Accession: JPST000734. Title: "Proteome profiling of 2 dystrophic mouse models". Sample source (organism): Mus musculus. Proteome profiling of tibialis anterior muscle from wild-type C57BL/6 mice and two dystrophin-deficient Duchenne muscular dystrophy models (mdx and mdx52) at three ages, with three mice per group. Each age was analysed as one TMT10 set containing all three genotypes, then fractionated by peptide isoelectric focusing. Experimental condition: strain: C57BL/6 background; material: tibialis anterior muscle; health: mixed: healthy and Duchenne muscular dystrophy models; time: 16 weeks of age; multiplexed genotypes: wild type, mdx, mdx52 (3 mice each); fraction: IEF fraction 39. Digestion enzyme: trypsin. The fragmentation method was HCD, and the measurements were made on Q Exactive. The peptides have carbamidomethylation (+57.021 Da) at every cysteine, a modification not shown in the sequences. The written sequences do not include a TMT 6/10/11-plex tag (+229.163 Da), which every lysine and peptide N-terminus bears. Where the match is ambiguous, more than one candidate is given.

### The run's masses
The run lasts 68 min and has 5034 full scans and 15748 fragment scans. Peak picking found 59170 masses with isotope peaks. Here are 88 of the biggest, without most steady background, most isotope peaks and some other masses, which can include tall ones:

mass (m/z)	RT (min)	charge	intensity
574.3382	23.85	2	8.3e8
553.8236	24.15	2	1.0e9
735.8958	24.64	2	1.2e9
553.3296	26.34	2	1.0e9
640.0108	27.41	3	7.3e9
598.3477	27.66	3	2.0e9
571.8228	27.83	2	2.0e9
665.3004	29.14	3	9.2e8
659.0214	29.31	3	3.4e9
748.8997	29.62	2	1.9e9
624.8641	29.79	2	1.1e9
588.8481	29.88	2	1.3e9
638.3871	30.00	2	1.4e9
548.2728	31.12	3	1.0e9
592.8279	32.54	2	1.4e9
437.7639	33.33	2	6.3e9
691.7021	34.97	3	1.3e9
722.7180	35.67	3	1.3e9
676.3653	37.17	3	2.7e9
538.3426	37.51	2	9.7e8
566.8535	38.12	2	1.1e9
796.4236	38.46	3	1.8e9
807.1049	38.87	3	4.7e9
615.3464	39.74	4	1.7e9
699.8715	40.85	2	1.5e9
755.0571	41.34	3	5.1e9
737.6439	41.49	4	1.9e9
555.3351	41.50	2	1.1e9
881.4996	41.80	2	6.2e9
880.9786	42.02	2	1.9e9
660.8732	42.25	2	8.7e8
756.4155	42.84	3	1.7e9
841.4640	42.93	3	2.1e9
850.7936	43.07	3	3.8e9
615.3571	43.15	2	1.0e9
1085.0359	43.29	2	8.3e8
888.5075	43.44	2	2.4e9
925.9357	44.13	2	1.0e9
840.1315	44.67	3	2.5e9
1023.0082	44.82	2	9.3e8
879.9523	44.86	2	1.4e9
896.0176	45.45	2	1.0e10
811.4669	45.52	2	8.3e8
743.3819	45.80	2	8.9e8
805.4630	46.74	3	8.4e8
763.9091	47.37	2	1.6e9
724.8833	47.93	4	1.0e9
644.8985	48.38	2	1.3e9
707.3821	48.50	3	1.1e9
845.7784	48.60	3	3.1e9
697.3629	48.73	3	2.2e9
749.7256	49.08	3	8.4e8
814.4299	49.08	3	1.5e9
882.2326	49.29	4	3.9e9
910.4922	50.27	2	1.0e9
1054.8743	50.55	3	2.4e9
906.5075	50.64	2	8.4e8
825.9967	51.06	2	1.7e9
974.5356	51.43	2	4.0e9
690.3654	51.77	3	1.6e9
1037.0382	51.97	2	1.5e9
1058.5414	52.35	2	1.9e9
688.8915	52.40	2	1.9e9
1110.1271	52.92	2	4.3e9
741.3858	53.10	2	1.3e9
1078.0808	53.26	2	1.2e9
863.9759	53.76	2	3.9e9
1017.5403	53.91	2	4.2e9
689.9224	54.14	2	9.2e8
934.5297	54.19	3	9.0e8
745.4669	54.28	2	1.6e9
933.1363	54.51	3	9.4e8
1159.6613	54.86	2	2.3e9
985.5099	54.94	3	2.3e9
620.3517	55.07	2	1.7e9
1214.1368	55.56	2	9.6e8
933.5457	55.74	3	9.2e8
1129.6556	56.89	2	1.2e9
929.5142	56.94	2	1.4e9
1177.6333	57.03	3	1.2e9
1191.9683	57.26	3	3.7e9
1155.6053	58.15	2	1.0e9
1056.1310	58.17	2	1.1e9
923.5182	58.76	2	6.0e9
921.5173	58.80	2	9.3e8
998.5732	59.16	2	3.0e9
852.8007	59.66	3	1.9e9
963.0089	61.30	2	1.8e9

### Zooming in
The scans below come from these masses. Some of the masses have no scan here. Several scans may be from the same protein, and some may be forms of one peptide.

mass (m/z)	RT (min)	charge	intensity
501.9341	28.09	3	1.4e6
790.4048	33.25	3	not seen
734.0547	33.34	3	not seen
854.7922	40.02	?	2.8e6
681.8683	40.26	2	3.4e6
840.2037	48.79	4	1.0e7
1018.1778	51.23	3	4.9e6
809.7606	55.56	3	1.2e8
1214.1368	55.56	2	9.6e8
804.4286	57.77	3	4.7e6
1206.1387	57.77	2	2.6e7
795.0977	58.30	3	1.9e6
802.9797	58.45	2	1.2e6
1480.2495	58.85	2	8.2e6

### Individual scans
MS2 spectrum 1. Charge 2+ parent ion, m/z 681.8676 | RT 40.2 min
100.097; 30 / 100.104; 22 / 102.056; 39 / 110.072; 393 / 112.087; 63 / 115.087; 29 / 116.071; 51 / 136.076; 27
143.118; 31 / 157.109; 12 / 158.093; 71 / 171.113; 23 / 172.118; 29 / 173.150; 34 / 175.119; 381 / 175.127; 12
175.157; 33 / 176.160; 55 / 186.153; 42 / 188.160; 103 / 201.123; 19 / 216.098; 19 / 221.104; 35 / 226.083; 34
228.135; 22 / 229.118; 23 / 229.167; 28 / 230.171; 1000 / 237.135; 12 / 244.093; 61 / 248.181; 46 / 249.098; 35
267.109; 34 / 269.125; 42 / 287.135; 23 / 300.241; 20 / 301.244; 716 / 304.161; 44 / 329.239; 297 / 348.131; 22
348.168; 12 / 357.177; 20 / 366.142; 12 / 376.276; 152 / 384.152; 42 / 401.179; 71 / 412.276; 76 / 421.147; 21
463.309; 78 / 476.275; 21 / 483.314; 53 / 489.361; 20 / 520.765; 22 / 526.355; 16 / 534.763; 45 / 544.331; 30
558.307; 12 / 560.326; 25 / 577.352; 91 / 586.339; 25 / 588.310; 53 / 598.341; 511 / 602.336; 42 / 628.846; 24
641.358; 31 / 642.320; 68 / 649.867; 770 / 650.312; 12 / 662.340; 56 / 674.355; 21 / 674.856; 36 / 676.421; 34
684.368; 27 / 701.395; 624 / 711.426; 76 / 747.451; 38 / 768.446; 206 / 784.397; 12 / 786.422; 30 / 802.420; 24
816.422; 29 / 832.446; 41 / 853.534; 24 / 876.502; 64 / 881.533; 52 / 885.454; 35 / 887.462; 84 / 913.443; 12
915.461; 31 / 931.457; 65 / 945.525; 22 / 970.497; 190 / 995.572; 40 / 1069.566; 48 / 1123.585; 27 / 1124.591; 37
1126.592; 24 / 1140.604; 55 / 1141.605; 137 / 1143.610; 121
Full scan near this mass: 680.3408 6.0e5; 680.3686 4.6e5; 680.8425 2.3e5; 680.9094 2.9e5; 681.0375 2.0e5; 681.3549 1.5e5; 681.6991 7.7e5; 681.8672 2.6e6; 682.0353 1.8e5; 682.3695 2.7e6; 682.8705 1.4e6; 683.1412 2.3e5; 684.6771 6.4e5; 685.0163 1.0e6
ID: VM[Oxidation]ADLGLNER
Chance of being right: 99%
Assigned peaks: y(1) 175.119, y(2) 304.161, y(5) 588.310, y(6) 701.395, y(7) 816.422, y(8) 887.462, b(1) 329.239, b(2) 476.275, b(4) 662.340, b(6) 832.446, b(7) 945.525, y(1)-H2O 157.109, y(1)-NH3 158.093, y(2)-NH3 287.135, y(3)-NH3 401.179, y(6)-NH3 684.368, y(9)-CH4SO 970.497, b(2)-CH4SO 412.276, b(3)-CH4SO 483.314, b(4)-CH4SO 598.341, b(5)-CH4SO 711.426, b(6)-CH4SO 768.446, b(7)-CH4SO 881.533, b(8)-CH4SO 995.572, a(1) 301.244, precursor-CH4SO(2+) 649.867, LNE internal 357.177, E immonium 102.056, R-NH3 immonium 112.087, intact tag 230.171

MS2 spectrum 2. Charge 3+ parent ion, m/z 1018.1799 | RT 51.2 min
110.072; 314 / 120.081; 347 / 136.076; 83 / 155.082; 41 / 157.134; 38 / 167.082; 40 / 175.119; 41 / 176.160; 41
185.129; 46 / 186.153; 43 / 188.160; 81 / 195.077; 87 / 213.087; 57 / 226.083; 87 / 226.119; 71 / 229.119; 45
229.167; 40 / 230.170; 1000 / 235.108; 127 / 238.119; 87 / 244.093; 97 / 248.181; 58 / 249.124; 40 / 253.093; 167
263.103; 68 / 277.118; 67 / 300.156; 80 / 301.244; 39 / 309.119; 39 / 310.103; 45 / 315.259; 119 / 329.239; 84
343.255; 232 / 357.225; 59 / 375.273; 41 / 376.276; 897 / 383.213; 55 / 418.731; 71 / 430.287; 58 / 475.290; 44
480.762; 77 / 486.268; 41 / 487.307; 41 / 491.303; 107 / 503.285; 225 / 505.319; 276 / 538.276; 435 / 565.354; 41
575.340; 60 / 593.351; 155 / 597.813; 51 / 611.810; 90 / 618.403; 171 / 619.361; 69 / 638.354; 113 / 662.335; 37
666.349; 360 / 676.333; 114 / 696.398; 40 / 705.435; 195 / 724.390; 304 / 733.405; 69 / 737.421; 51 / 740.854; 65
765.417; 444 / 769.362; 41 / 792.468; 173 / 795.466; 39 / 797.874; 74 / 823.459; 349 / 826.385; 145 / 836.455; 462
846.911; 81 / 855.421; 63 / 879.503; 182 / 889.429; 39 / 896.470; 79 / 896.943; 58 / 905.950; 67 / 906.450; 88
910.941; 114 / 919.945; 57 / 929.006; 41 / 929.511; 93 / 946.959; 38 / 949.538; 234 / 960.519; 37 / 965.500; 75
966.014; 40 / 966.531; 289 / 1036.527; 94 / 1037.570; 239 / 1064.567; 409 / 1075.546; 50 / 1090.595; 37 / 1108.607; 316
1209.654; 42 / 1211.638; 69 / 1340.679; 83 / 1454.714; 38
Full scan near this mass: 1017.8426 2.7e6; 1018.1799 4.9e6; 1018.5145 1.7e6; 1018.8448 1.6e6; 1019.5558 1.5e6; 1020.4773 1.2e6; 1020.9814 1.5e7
ID: LCYVALDFE[Methyl]QE[Methyl]M[Oxidation]ATAASSSSLEK
Chance of being right: 50%
Assigned peaks: y(1) 376.276, y(2) 505.319, y(3) 618.403, y(4) 705.435, y(5) 792.468, y(6) 879.503, y(7) 966.531, y(8) 1037.570, y(9) 1108.607, y(10) 1209.654, b(1) 343.255, b(2) 503.285, b(3) 666.349, b(4) 765.417, b(5) 836.455, b(6) 949.538, b(7) 1064.567, b(8) 1211.638, y(2)-H2O 487.307, y(9)-H2O 1090.595, a(1) 315.259, a(2) 475.290, a(3) 638.354, a(4) 737.421, AL-CO internal 157.134, AL internal 185.129, LD internal 229.119, DF-CO internal 235.108, DF internal 263.103, ALD internal 300.156, F immonium 120.081, Y immonium 136.076, intact tag 230.170

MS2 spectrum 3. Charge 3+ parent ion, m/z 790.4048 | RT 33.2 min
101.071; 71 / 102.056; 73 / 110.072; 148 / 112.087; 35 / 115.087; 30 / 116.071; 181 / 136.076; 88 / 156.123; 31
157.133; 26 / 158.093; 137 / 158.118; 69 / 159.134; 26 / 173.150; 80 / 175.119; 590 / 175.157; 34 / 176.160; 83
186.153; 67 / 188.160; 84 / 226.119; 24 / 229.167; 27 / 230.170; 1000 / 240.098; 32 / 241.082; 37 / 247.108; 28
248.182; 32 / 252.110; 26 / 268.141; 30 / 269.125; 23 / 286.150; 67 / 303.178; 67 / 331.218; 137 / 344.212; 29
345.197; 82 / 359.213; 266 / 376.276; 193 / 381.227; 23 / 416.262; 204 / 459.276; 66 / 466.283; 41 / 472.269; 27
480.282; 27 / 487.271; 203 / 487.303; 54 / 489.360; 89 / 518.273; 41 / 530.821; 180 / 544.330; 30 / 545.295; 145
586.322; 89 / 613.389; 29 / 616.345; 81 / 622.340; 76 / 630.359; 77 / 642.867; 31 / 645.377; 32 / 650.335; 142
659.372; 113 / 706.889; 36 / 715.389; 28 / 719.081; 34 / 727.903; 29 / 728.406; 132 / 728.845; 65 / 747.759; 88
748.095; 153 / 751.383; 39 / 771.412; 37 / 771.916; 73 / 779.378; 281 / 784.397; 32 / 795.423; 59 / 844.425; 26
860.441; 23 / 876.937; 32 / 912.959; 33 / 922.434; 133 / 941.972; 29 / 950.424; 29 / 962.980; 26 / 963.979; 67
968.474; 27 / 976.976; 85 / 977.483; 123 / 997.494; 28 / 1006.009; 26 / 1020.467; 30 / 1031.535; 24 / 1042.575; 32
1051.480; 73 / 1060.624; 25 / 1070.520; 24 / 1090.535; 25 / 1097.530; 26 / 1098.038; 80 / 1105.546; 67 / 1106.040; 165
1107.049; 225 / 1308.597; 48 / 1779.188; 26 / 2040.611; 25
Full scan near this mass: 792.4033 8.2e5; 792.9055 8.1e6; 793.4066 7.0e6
ID: EQYEE[Methyl]EME[Methyl]AKAELQR
Chance of being right: 80%
Assigned peaks: y(1) 175.119, y(2) 303.178, y(3) 416.262, y(5) 616.345, y(6)(2+) 487.303, y(12)(2+) 860.441, y(13)(2+) 941.972, y(14)(2+) 1006.009, b(1) 359.213, b(2) 487.271, b(3) 650.335, b(4) 779.378, b(5) 922.434, b(6) 1051.480, b(11)(2+) 912.959, b(12)(2+) 977.483, y(1)-NH3 158.093, y(2)-NH3 286.150, y(10)-H2O(2+) 715.389, y(14)-NH3(2+) 997.494, b(12)-H2O(2+) 968.474, a(1) 331.218, a(2) 459.276, a(3) 622.340, a(4) 751.383, precursor-H2O(3+) 784.397, Q immonium 101.071, E immonium 102.056, R-NH3 immonium 112.087, Y immonium 136.076, intact tag 230.170

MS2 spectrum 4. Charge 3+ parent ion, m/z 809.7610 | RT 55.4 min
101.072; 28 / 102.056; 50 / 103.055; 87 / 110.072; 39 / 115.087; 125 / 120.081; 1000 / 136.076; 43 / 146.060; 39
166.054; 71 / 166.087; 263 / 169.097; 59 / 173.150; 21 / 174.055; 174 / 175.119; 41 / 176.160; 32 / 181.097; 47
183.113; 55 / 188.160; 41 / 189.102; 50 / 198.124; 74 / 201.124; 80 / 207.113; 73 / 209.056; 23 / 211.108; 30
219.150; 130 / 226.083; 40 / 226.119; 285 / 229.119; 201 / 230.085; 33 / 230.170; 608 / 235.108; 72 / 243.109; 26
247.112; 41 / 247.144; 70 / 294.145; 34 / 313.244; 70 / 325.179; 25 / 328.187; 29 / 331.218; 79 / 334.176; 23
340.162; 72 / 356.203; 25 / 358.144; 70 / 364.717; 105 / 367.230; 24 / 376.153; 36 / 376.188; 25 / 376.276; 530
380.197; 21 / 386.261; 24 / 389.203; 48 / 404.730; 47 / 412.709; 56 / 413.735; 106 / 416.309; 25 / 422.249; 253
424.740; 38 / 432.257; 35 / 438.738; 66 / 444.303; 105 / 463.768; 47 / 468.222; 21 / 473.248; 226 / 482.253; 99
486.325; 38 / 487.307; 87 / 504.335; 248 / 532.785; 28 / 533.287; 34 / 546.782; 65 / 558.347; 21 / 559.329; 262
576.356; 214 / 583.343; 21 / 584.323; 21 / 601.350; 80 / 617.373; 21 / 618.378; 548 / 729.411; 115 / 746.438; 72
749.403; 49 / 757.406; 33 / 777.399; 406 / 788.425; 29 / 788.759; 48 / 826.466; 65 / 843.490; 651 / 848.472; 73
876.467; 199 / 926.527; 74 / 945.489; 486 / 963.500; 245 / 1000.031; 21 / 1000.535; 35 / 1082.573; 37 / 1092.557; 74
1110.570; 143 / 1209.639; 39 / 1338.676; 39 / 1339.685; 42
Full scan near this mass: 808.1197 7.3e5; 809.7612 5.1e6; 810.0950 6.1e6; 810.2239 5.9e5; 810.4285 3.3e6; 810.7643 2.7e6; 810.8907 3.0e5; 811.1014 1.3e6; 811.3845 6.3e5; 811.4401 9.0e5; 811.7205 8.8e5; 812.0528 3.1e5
ID: TIDW[Dioxidation]VSFVEVM[Oxidation]PQNQK
Chance of being right: 90%
Assigned peaks: y(1) 376.276, y(2) 504.335, y(3) 618.378, y(4) 746.438, y(5) 843.490, y(5)(2+) 422.249, b(1) 331.218, b(2) 444.303, b(3) 559.329, b(4) 777.399, b(5) 876.467, b(6) 963.500, b(7) 1110.570, b(8) 1209.639, b(9) 1338.676, y(2)-H2O 486.325, y(2)-NH3 487.307, y(3)-NH3 601.350, y(4)-NH3 729.411, y(5)-NH3 826.466, y(5)-NH3(2+) 413.735, y(6)-CH4SO 926.527, b(6)-H2O 945.489, b(7)-H2O 1092.557, a(2) 416.309, a(4) 749.403, a(5) 848.472, a(7) 1082.573, precursor-CH4SO(3+) 788.425, PQ-CO internal 198.124, ID-CO internal 201.124, SF-CO internal 207.113, FV-CO internal 219.150, PQ internal 226.119, ID internal 229.119, SF internal 235.108, QN internal 243.109, VM[Oxidation] internal 247.112, FV internal 247.144, VEV internal 328.187, VSF internal 334.176, PQN internal 340.162, EVM[Oxidation]-H2O internal 358.144, EVM[Oxidation] internal 376.153, FVE internal 376.188, PQNQ internal 468.222, Q immonium 101.072, E immonium 102.056, F immonium 120.081, intact tag 230.170, precursor-CH4SO(3+) isotope 788.759, b(9) isotope 1339.685

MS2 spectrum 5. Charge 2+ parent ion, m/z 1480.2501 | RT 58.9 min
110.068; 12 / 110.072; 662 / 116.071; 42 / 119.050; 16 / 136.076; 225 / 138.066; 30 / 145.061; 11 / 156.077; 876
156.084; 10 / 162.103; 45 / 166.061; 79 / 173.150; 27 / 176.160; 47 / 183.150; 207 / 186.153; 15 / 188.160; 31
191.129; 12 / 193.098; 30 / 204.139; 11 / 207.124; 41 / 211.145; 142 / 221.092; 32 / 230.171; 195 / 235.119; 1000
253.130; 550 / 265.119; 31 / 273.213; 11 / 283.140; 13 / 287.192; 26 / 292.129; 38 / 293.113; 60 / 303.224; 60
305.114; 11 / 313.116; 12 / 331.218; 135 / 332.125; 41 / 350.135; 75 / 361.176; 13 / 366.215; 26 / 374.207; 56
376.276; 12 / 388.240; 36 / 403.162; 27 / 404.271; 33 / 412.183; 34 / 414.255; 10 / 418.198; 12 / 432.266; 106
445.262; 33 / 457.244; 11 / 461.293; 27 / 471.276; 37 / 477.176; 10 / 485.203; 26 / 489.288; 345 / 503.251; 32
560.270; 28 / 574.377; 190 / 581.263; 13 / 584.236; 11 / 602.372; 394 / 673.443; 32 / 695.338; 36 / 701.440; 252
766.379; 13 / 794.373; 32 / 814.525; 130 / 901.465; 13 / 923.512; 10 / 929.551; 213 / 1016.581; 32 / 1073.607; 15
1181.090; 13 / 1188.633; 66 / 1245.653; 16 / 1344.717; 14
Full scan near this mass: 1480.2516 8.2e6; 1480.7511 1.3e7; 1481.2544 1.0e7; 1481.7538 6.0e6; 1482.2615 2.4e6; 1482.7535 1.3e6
ID: no peptide assigned

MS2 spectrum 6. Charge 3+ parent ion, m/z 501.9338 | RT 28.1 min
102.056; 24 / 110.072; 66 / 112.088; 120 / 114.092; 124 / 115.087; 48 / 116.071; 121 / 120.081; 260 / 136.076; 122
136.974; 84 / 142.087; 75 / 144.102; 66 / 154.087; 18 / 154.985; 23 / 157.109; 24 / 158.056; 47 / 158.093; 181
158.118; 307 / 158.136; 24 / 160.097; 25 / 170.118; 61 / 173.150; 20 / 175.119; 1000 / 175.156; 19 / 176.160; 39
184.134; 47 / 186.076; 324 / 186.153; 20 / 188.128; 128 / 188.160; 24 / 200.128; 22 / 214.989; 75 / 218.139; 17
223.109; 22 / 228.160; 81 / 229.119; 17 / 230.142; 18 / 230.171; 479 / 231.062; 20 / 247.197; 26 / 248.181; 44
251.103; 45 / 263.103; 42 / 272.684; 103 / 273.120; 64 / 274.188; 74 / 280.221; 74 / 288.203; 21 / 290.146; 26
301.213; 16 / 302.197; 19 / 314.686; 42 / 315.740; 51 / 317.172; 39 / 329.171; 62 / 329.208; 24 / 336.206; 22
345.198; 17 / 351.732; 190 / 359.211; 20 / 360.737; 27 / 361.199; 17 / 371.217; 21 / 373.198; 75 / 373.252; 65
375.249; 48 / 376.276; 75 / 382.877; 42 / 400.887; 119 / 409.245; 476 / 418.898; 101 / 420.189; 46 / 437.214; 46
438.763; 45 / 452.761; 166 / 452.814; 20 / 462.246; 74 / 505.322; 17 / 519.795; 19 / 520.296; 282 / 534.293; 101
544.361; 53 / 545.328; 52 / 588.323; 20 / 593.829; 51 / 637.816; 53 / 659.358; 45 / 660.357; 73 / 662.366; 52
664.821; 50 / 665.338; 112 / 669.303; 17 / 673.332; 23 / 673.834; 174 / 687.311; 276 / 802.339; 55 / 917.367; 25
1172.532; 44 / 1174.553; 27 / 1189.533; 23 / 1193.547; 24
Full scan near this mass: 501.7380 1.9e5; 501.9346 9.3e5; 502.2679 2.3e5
ID: KDDSYFDR
Chance of being right: 99%
Assigned peaks: y(1) 175.119, y(2) 290.146, y(3) 437.214, y(5) 687.311, y(6) 802.339, y(7) 917.367, b(2)(2+) 351.732, b(3)(2+) 409.245, b(4)(2+) 452.761, b(5)(2+) 534.293, b(7)(2+) 665.338, y(1)-H2O 157.109, y(1)-NH3 158.093, y(2)-NH3 273.120, y(3)-NH3 420.189, y(5)-H2O 669.303, R-NH3 immonium 112.088, F immonium 120.081, Y immonium 136.076, intact tag 230.171

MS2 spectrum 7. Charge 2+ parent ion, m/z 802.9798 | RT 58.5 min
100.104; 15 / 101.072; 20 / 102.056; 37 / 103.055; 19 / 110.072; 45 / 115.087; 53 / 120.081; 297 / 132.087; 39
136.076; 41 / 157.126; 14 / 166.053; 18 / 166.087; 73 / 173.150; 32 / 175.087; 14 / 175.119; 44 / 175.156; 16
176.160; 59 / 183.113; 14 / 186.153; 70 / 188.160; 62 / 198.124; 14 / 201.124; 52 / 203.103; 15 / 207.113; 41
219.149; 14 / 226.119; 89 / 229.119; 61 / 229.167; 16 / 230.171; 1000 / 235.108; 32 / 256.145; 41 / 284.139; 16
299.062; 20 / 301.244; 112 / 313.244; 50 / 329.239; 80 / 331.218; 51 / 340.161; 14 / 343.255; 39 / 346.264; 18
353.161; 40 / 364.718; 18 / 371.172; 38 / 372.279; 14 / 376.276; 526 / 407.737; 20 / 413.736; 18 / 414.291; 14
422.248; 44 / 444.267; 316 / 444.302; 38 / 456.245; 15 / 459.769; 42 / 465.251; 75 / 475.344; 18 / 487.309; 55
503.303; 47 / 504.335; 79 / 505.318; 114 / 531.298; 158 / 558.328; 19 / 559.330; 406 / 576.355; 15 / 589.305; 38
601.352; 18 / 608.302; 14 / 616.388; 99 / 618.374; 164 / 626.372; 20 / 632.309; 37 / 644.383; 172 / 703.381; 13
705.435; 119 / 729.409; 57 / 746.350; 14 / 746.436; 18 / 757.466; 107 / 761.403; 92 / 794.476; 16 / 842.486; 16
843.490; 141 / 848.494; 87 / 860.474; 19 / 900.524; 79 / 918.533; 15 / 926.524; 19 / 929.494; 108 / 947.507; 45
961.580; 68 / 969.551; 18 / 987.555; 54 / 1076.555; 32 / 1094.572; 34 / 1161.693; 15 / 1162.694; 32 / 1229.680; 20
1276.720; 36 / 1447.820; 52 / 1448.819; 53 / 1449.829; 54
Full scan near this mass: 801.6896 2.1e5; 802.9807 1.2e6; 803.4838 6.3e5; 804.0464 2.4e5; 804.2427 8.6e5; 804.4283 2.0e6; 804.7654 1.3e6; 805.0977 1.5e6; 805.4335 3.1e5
ID: VDSLLE[Methyl]SLEK
Chance of being right: 90%
Assigned peaks: y(1) 376.276, y(2) 505.318, y(4) 705.435, y(5) 848.494, y(6) 961.580, y(8) 1161.693, y(9) 1276.720, b(1) 329.239, b(2) 444.267, b(3) 531.298, b(4) 644.383, b(5) 757.466, b(6) 900.524, b(7) 987.555, b(9) 1229.680, y(2)-H2O 487.309, b(4)-H2O 626.372, b(7)-H2O 969.551, a(1) 301.244, a(3) 503.303, a(4) 616.388, E immonium 102.056, intact tag 230.171

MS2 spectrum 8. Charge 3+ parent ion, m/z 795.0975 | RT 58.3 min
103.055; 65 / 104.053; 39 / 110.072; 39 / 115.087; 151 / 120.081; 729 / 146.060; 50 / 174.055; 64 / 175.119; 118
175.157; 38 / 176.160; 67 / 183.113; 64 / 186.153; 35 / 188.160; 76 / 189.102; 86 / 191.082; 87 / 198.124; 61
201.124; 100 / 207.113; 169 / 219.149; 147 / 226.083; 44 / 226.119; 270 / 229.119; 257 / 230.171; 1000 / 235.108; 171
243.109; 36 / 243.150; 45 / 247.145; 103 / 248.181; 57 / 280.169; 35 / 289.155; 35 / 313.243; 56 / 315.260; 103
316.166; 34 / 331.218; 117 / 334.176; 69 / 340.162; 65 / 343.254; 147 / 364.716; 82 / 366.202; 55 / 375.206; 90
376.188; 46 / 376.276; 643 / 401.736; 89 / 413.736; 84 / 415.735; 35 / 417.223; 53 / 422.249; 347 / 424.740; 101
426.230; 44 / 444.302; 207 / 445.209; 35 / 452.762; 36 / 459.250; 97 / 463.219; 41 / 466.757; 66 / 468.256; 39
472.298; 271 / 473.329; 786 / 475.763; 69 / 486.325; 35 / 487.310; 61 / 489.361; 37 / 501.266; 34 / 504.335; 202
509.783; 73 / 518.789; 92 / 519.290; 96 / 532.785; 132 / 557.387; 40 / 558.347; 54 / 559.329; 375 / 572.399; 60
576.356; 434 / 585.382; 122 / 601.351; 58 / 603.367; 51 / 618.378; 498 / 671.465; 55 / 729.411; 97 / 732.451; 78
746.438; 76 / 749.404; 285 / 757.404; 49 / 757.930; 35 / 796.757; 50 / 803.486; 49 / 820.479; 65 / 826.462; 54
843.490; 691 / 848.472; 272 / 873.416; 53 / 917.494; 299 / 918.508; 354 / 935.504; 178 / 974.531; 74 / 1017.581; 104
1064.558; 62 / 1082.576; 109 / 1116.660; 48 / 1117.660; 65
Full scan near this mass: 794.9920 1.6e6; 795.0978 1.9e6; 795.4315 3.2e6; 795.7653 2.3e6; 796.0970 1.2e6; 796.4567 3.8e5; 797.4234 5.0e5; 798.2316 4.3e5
Against scan 4, this peptide measures about 43.99 Da lighter. Recurring here: that scan's b(2), b(3), y(1), y(2), y(3), y(4), y(5) and y(5)(2+).
ID: TIDW[Trp->Kynurenin]VSFVEVMPQNQK
Chance of being right: 90%
Assigned peaks: y(1) 376.276, y(2) 504.335, y(3) 618.378, y(4) 746.438, y(5) 843.490, y(5)(2+) 422.249, y(6) 974.531, b(1) 331.218, b(2) 444.302, b(3) 559.329, b(4) 749.404, b(5) 848.472, b(6) 935.504, b(7) 1082.576, y(2)-H2O 486.325, y(2)-NH3 487.310, y(3)-NH3 601.351, y(4)-NH3 729.411, y(5)-NH3 826.462, y(5)-NH3(2+) 413.736, b(6)-H2O 917.494, b(7)-H2O 1064.558, a(5) 820.479, PQ-CO internal 198.124, ID-CO internal 201.124, SF-CO internal 207.113, FV-CO internal 219.149, PQ internal 226.119, ID internal 229.119, SF internal 235.108, QN internal 243.109, FV internal 247.145, VSF-H2O internal 316.166, VSF internal 334.176, PQN internal 340.162, FVE internal 376.188, SFVE internal 463.219, M immonium 104.053, F immonium 120.081, intact tag 230.171

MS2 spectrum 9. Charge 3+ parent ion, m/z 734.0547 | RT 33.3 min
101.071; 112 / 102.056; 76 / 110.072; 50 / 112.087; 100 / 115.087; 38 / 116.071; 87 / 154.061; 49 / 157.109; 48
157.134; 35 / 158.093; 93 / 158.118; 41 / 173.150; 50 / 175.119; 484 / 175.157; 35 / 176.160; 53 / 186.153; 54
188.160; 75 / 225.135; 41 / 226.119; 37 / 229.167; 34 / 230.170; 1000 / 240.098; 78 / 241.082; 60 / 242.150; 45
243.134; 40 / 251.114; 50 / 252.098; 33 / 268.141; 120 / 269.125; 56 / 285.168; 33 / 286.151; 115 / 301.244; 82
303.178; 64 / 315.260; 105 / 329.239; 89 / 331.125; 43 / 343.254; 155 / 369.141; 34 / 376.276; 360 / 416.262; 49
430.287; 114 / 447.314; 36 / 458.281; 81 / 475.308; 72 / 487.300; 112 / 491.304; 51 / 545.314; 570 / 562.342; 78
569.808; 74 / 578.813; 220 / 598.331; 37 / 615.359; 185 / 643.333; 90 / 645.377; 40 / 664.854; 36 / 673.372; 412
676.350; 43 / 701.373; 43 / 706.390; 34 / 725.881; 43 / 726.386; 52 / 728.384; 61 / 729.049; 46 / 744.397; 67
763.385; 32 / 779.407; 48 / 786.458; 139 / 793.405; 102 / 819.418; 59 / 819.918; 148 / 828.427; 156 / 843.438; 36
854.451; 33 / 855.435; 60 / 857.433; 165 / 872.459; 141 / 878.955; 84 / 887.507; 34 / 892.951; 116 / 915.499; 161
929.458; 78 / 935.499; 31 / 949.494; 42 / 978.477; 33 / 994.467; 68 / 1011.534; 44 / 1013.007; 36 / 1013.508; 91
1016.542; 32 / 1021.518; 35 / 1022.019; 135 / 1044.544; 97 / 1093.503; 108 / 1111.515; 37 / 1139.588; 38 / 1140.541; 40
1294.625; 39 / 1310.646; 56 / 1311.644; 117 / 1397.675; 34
ID: LSDQLEEQRQEQALQR
Chance of being right: 99%
Assigned peaks: y(1) 175.119, y(2) 303.178, y(3) 416.262, y(4) 487.300, y(5) 615.359, y(6) 744.397, y(7) 872.459, y(9)(2+) 578.813, y(10)(2+) 643.333, y(13)(2+) 828.427, y(15)(2+) 929.458, b(1) 343.254, b(2) 430.287, b(3) 545.314, b(4) 673.372, b(5) 786.458, b(6) 915.499, b(7) 1044.544, b(9)(2+) 664.854, b(11)(2+) 793.405, b(12)(2+) 857.433, b(13)(2+) 892.951, b(14)(2+) 949.494, y(1)-H2O 157.109, y(1)-NH3 158.093, y(2)-H2O 285.168, y(2)-NH3 286.151, y(5)-NH3 598.331, y(6)-H2O 726.386, y(7)-H2O 854.451, y(7)-NH3 855.435, y(8)-NH3 1011.534, y(9)-NH3 1139.588, y(9)-H2O(2+) 569.808, y(11)-NH3 1397.675, y(13)-H2O(2+) 819.418, y(13)-NH3(2+) 819.918, a(1) 315.260, a(4) 645.377, a(6) 887.507, a(7) 1016.542, precursor-NH3(3+) 728.384, QL internal 242.150, LE internal 243.134, SDQ internal 331.125, Q immonium 101.071, E immonium 102.056, R-NH3 immonium 112.087, intact tag 230.170

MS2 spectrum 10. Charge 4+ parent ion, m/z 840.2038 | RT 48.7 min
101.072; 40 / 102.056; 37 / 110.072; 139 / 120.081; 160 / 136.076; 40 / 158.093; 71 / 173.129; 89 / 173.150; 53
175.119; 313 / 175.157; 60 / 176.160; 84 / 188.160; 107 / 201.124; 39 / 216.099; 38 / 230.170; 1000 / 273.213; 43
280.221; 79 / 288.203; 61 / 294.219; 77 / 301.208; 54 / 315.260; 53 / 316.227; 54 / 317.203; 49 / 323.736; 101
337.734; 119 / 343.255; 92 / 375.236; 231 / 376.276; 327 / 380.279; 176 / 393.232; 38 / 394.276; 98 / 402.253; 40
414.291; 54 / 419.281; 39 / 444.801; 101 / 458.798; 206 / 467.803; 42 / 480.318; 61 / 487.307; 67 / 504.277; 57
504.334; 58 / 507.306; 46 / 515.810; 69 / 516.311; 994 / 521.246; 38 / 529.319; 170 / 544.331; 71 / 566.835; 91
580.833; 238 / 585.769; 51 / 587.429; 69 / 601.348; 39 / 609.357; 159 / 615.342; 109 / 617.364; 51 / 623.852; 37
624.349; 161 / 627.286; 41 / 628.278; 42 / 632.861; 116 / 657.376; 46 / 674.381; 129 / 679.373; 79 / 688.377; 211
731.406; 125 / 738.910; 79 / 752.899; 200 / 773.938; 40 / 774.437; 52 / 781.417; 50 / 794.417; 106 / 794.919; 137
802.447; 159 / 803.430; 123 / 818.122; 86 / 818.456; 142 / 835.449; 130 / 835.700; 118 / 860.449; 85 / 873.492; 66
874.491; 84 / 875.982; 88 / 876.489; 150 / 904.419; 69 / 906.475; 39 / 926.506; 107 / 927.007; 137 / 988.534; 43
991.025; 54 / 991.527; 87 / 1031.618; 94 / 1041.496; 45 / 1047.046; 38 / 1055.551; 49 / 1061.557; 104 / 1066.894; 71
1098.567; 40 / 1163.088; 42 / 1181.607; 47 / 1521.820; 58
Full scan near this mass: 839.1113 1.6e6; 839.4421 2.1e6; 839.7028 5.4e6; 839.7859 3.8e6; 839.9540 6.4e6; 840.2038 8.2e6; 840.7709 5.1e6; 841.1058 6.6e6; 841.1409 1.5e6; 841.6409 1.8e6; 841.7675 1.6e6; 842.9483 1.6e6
ID: KSLEDESQETFGSLEKENLESLR isolated at M+2
Chance of being right: 99%
Assigned peaks: y(1) 175.119, y(2) 288.203, y(3) 375.236, y(4) 504.277, y(5) 617.364, y(6) 731.406, y(7) 860.449, y(8)(2+) 609.357, y(11)(2+) 773.938, y(12)(2+) 802.447, y(13)(2+) 875.982, y(14)(2+) 926.506, y(15)(2+) 991.025, y(17)(2+) 1098.567, y(18)(2+) 1163.088, b(1) 587.429, b(1)(2+) 294.219, b(2)(2+) 337.734, b(3)(2+) 394.276, b(4)(2+) 458.798, b(5) 1031.618, b(5)(2+) 516.311, b(6)(2+) 580.833, b(7)(2+) 624.349, b(8)(2+) 688.377, b(9)(2+) 752.899, b(10)(2+) 803.430, y(1)-NH3 158.093, b(5)-H2O(2+) 507.306, b(7)-H2O(2+) 615.342, b(8)-H2O(2+) 679.373, b(10)-H2O(2+) 794.417, precursor-NH3(4+) 835.449, SL-CO internal 173.129, SL internal 201.124, SQ internal 216.099, EK internal 487.307, KEN internal 601.348, Q immonium 101.072, E immonium 102.056, F immonium 120.081, intact tag 230.170, y(11)(2+) isotope 774.437, b(10)-H2O(2+) isotope 794.919, precursor-NH3(4+) isotope 835.700, y(13)(2+) isotope 876.489, y(14)(2+) isotope 927.007, y(15)(2+) isotope 991.527

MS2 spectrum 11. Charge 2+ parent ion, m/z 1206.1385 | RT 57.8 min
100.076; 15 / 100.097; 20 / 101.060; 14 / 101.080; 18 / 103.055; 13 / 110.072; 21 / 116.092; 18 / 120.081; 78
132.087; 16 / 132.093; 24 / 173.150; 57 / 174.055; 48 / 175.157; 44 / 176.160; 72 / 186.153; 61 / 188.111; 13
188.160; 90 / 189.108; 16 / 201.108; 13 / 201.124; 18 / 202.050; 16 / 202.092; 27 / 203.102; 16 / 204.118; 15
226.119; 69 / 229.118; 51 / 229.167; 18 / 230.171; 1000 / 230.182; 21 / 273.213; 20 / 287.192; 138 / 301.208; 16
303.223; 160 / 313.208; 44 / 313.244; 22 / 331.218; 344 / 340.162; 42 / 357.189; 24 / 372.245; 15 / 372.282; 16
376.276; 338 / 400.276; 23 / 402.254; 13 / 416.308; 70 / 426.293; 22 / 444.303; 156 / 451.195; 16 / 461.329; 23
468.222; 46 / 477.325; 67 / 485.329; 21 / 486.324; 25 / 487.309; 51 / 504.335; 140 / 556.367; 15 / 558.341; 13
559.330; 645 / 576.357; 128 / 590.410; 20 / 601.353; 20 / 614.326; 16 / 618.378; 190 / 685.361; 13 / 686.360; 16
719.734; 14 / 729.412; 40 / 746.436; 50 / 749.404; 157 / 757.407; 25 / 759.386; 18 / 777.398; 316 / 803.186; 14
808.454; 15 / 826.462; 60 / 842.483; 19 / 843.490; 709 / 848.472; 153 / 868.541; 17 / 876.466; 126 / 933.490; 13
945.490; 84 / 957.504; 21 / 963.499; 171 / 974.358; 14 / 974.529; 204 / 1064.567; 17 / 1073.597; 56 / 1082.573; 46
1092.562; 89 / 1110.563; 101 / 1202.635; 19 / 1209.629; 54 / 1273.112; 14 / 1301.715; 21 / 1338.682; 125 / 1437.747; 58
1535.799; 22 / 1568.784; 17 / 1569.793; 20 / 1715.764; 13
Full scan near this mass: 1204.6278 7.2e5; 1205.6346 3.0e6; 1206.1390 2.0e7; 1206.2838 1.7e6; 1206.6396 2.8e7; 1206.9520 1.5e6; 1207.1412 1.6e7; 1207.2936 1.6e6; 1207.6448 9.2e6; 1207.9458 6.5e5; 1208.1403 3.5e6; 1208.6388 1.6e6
Compared with scan 4, the neutral mass is about 16.00 Da lighter. Recurring here: scan 4's b(7), b(8), b(9), y(1), y(2), y(3), y(4) and y(5).
ID: TIDW[Dioxidation]VSFVEVMPQNQK
Chance of being right: 90%
Assigned peaks: y(1) 376.276, y(2) 504.335, y(3) 618.378, y(4) 746.436, y(5) 843.490, y(6) 974.529, y(7) 1073.597, y(8) 1202.635, y(9) 1301.715, y(11) 1535.799, b(1) 331.218, b(2) 444.303, b(3) 559.330, b(4) 777.398, b(5) 876.466, b(6) 963.499, b(7) 1110.563, b(8) 1209.629, b(9) 1338.682, b(10) 1437.747, b(11) 1568.784, y(2)-H2O 486.324, y(2)-NH3 487.309, y(3)-NH3 601.353, y(4)-NH3 729.412, y(5)-NH3 826.462, y(6)-NH3 957.504, b(2)-H2O 426.293, b(4)-H2O 759.386, b(6)-H2O 945.490, b(7)-H2O 1092.562, a(1) 303.223, a(2) 416.308, a(4) 749.404, a(5) 848.472, a(7) 1082.573, ID-CO internal 201.124, PQ internal 226.119, ID internal 229.118, PQN internal 340.162, PQNQ internal 468.222, F immonium 120.081, intact tag 230.171, b(11) isotope 1569.793

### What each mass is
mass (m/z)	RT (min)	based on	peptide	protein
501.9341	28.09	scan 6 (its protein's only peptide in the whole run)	KDDSYFDR	Ncoa5 (rests on one peptide)
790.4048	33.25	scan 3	EQYEE[Methyl]EME[Methyl]AKAELQR (uncertain)	Myh6, if the peptide is right
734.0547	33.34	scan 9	LSDQLEEQRQEQALQR	Syne1
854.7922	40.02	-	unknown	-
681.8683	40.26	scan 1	VM[Oxidation]ADLGLNER	Syne1
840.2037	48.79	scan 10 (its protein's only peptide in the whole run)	KSLEDESQETFGSLEKENLESLR isolated at M+2	Nes (rests on one peptide)
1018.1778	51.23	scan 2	LCYVALDFE[Methyl]QE[Methyl]M[Oxidation]ATAASSSSLEK (uncertain)	Actg1 (or a close relative), if the peptide is right
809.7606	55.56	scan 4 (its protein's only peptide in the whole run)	TIDW[Dioxidation]VSFVEVM[Oxidation]PQNQK	Atp5pd (rests on one peptide)
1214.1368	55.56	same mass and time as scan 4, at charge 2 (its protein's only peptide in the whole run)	TIDW[Dioxidation]VSFVEVM[Oxidation]PQNQK	Atp5pd (rests on one peptide)
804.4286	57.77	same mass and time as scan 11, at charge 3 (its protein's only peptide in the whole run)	TIDW[Dioxidation]VSFVEVMPQNQK	Atp5pd (rests on one peptide)
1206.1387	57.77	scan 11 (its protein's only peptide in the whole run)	TIDW[Dioxidation]VSFVEVMPQNQK	Atp5pd (rests on one peptide)
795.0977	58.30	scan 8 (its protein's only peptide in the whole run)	TIDW[Trp->Kynurenin]VSFVEVMPQNQK	Atp5pd (rests on one peptide)
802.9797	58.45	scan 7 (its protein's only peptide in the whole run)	VDSLLE[Methyl]SLEK	Hnrnpc (rests on one peptide)
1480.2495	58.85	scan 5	unknown	-

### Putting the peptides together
- Scans 1 and 9: 2 peptides of Nesprin-1 (Syne1, Q6ZWR6). These scans cover residues 4409-4418 and 6081-6096 of its 8799 residues.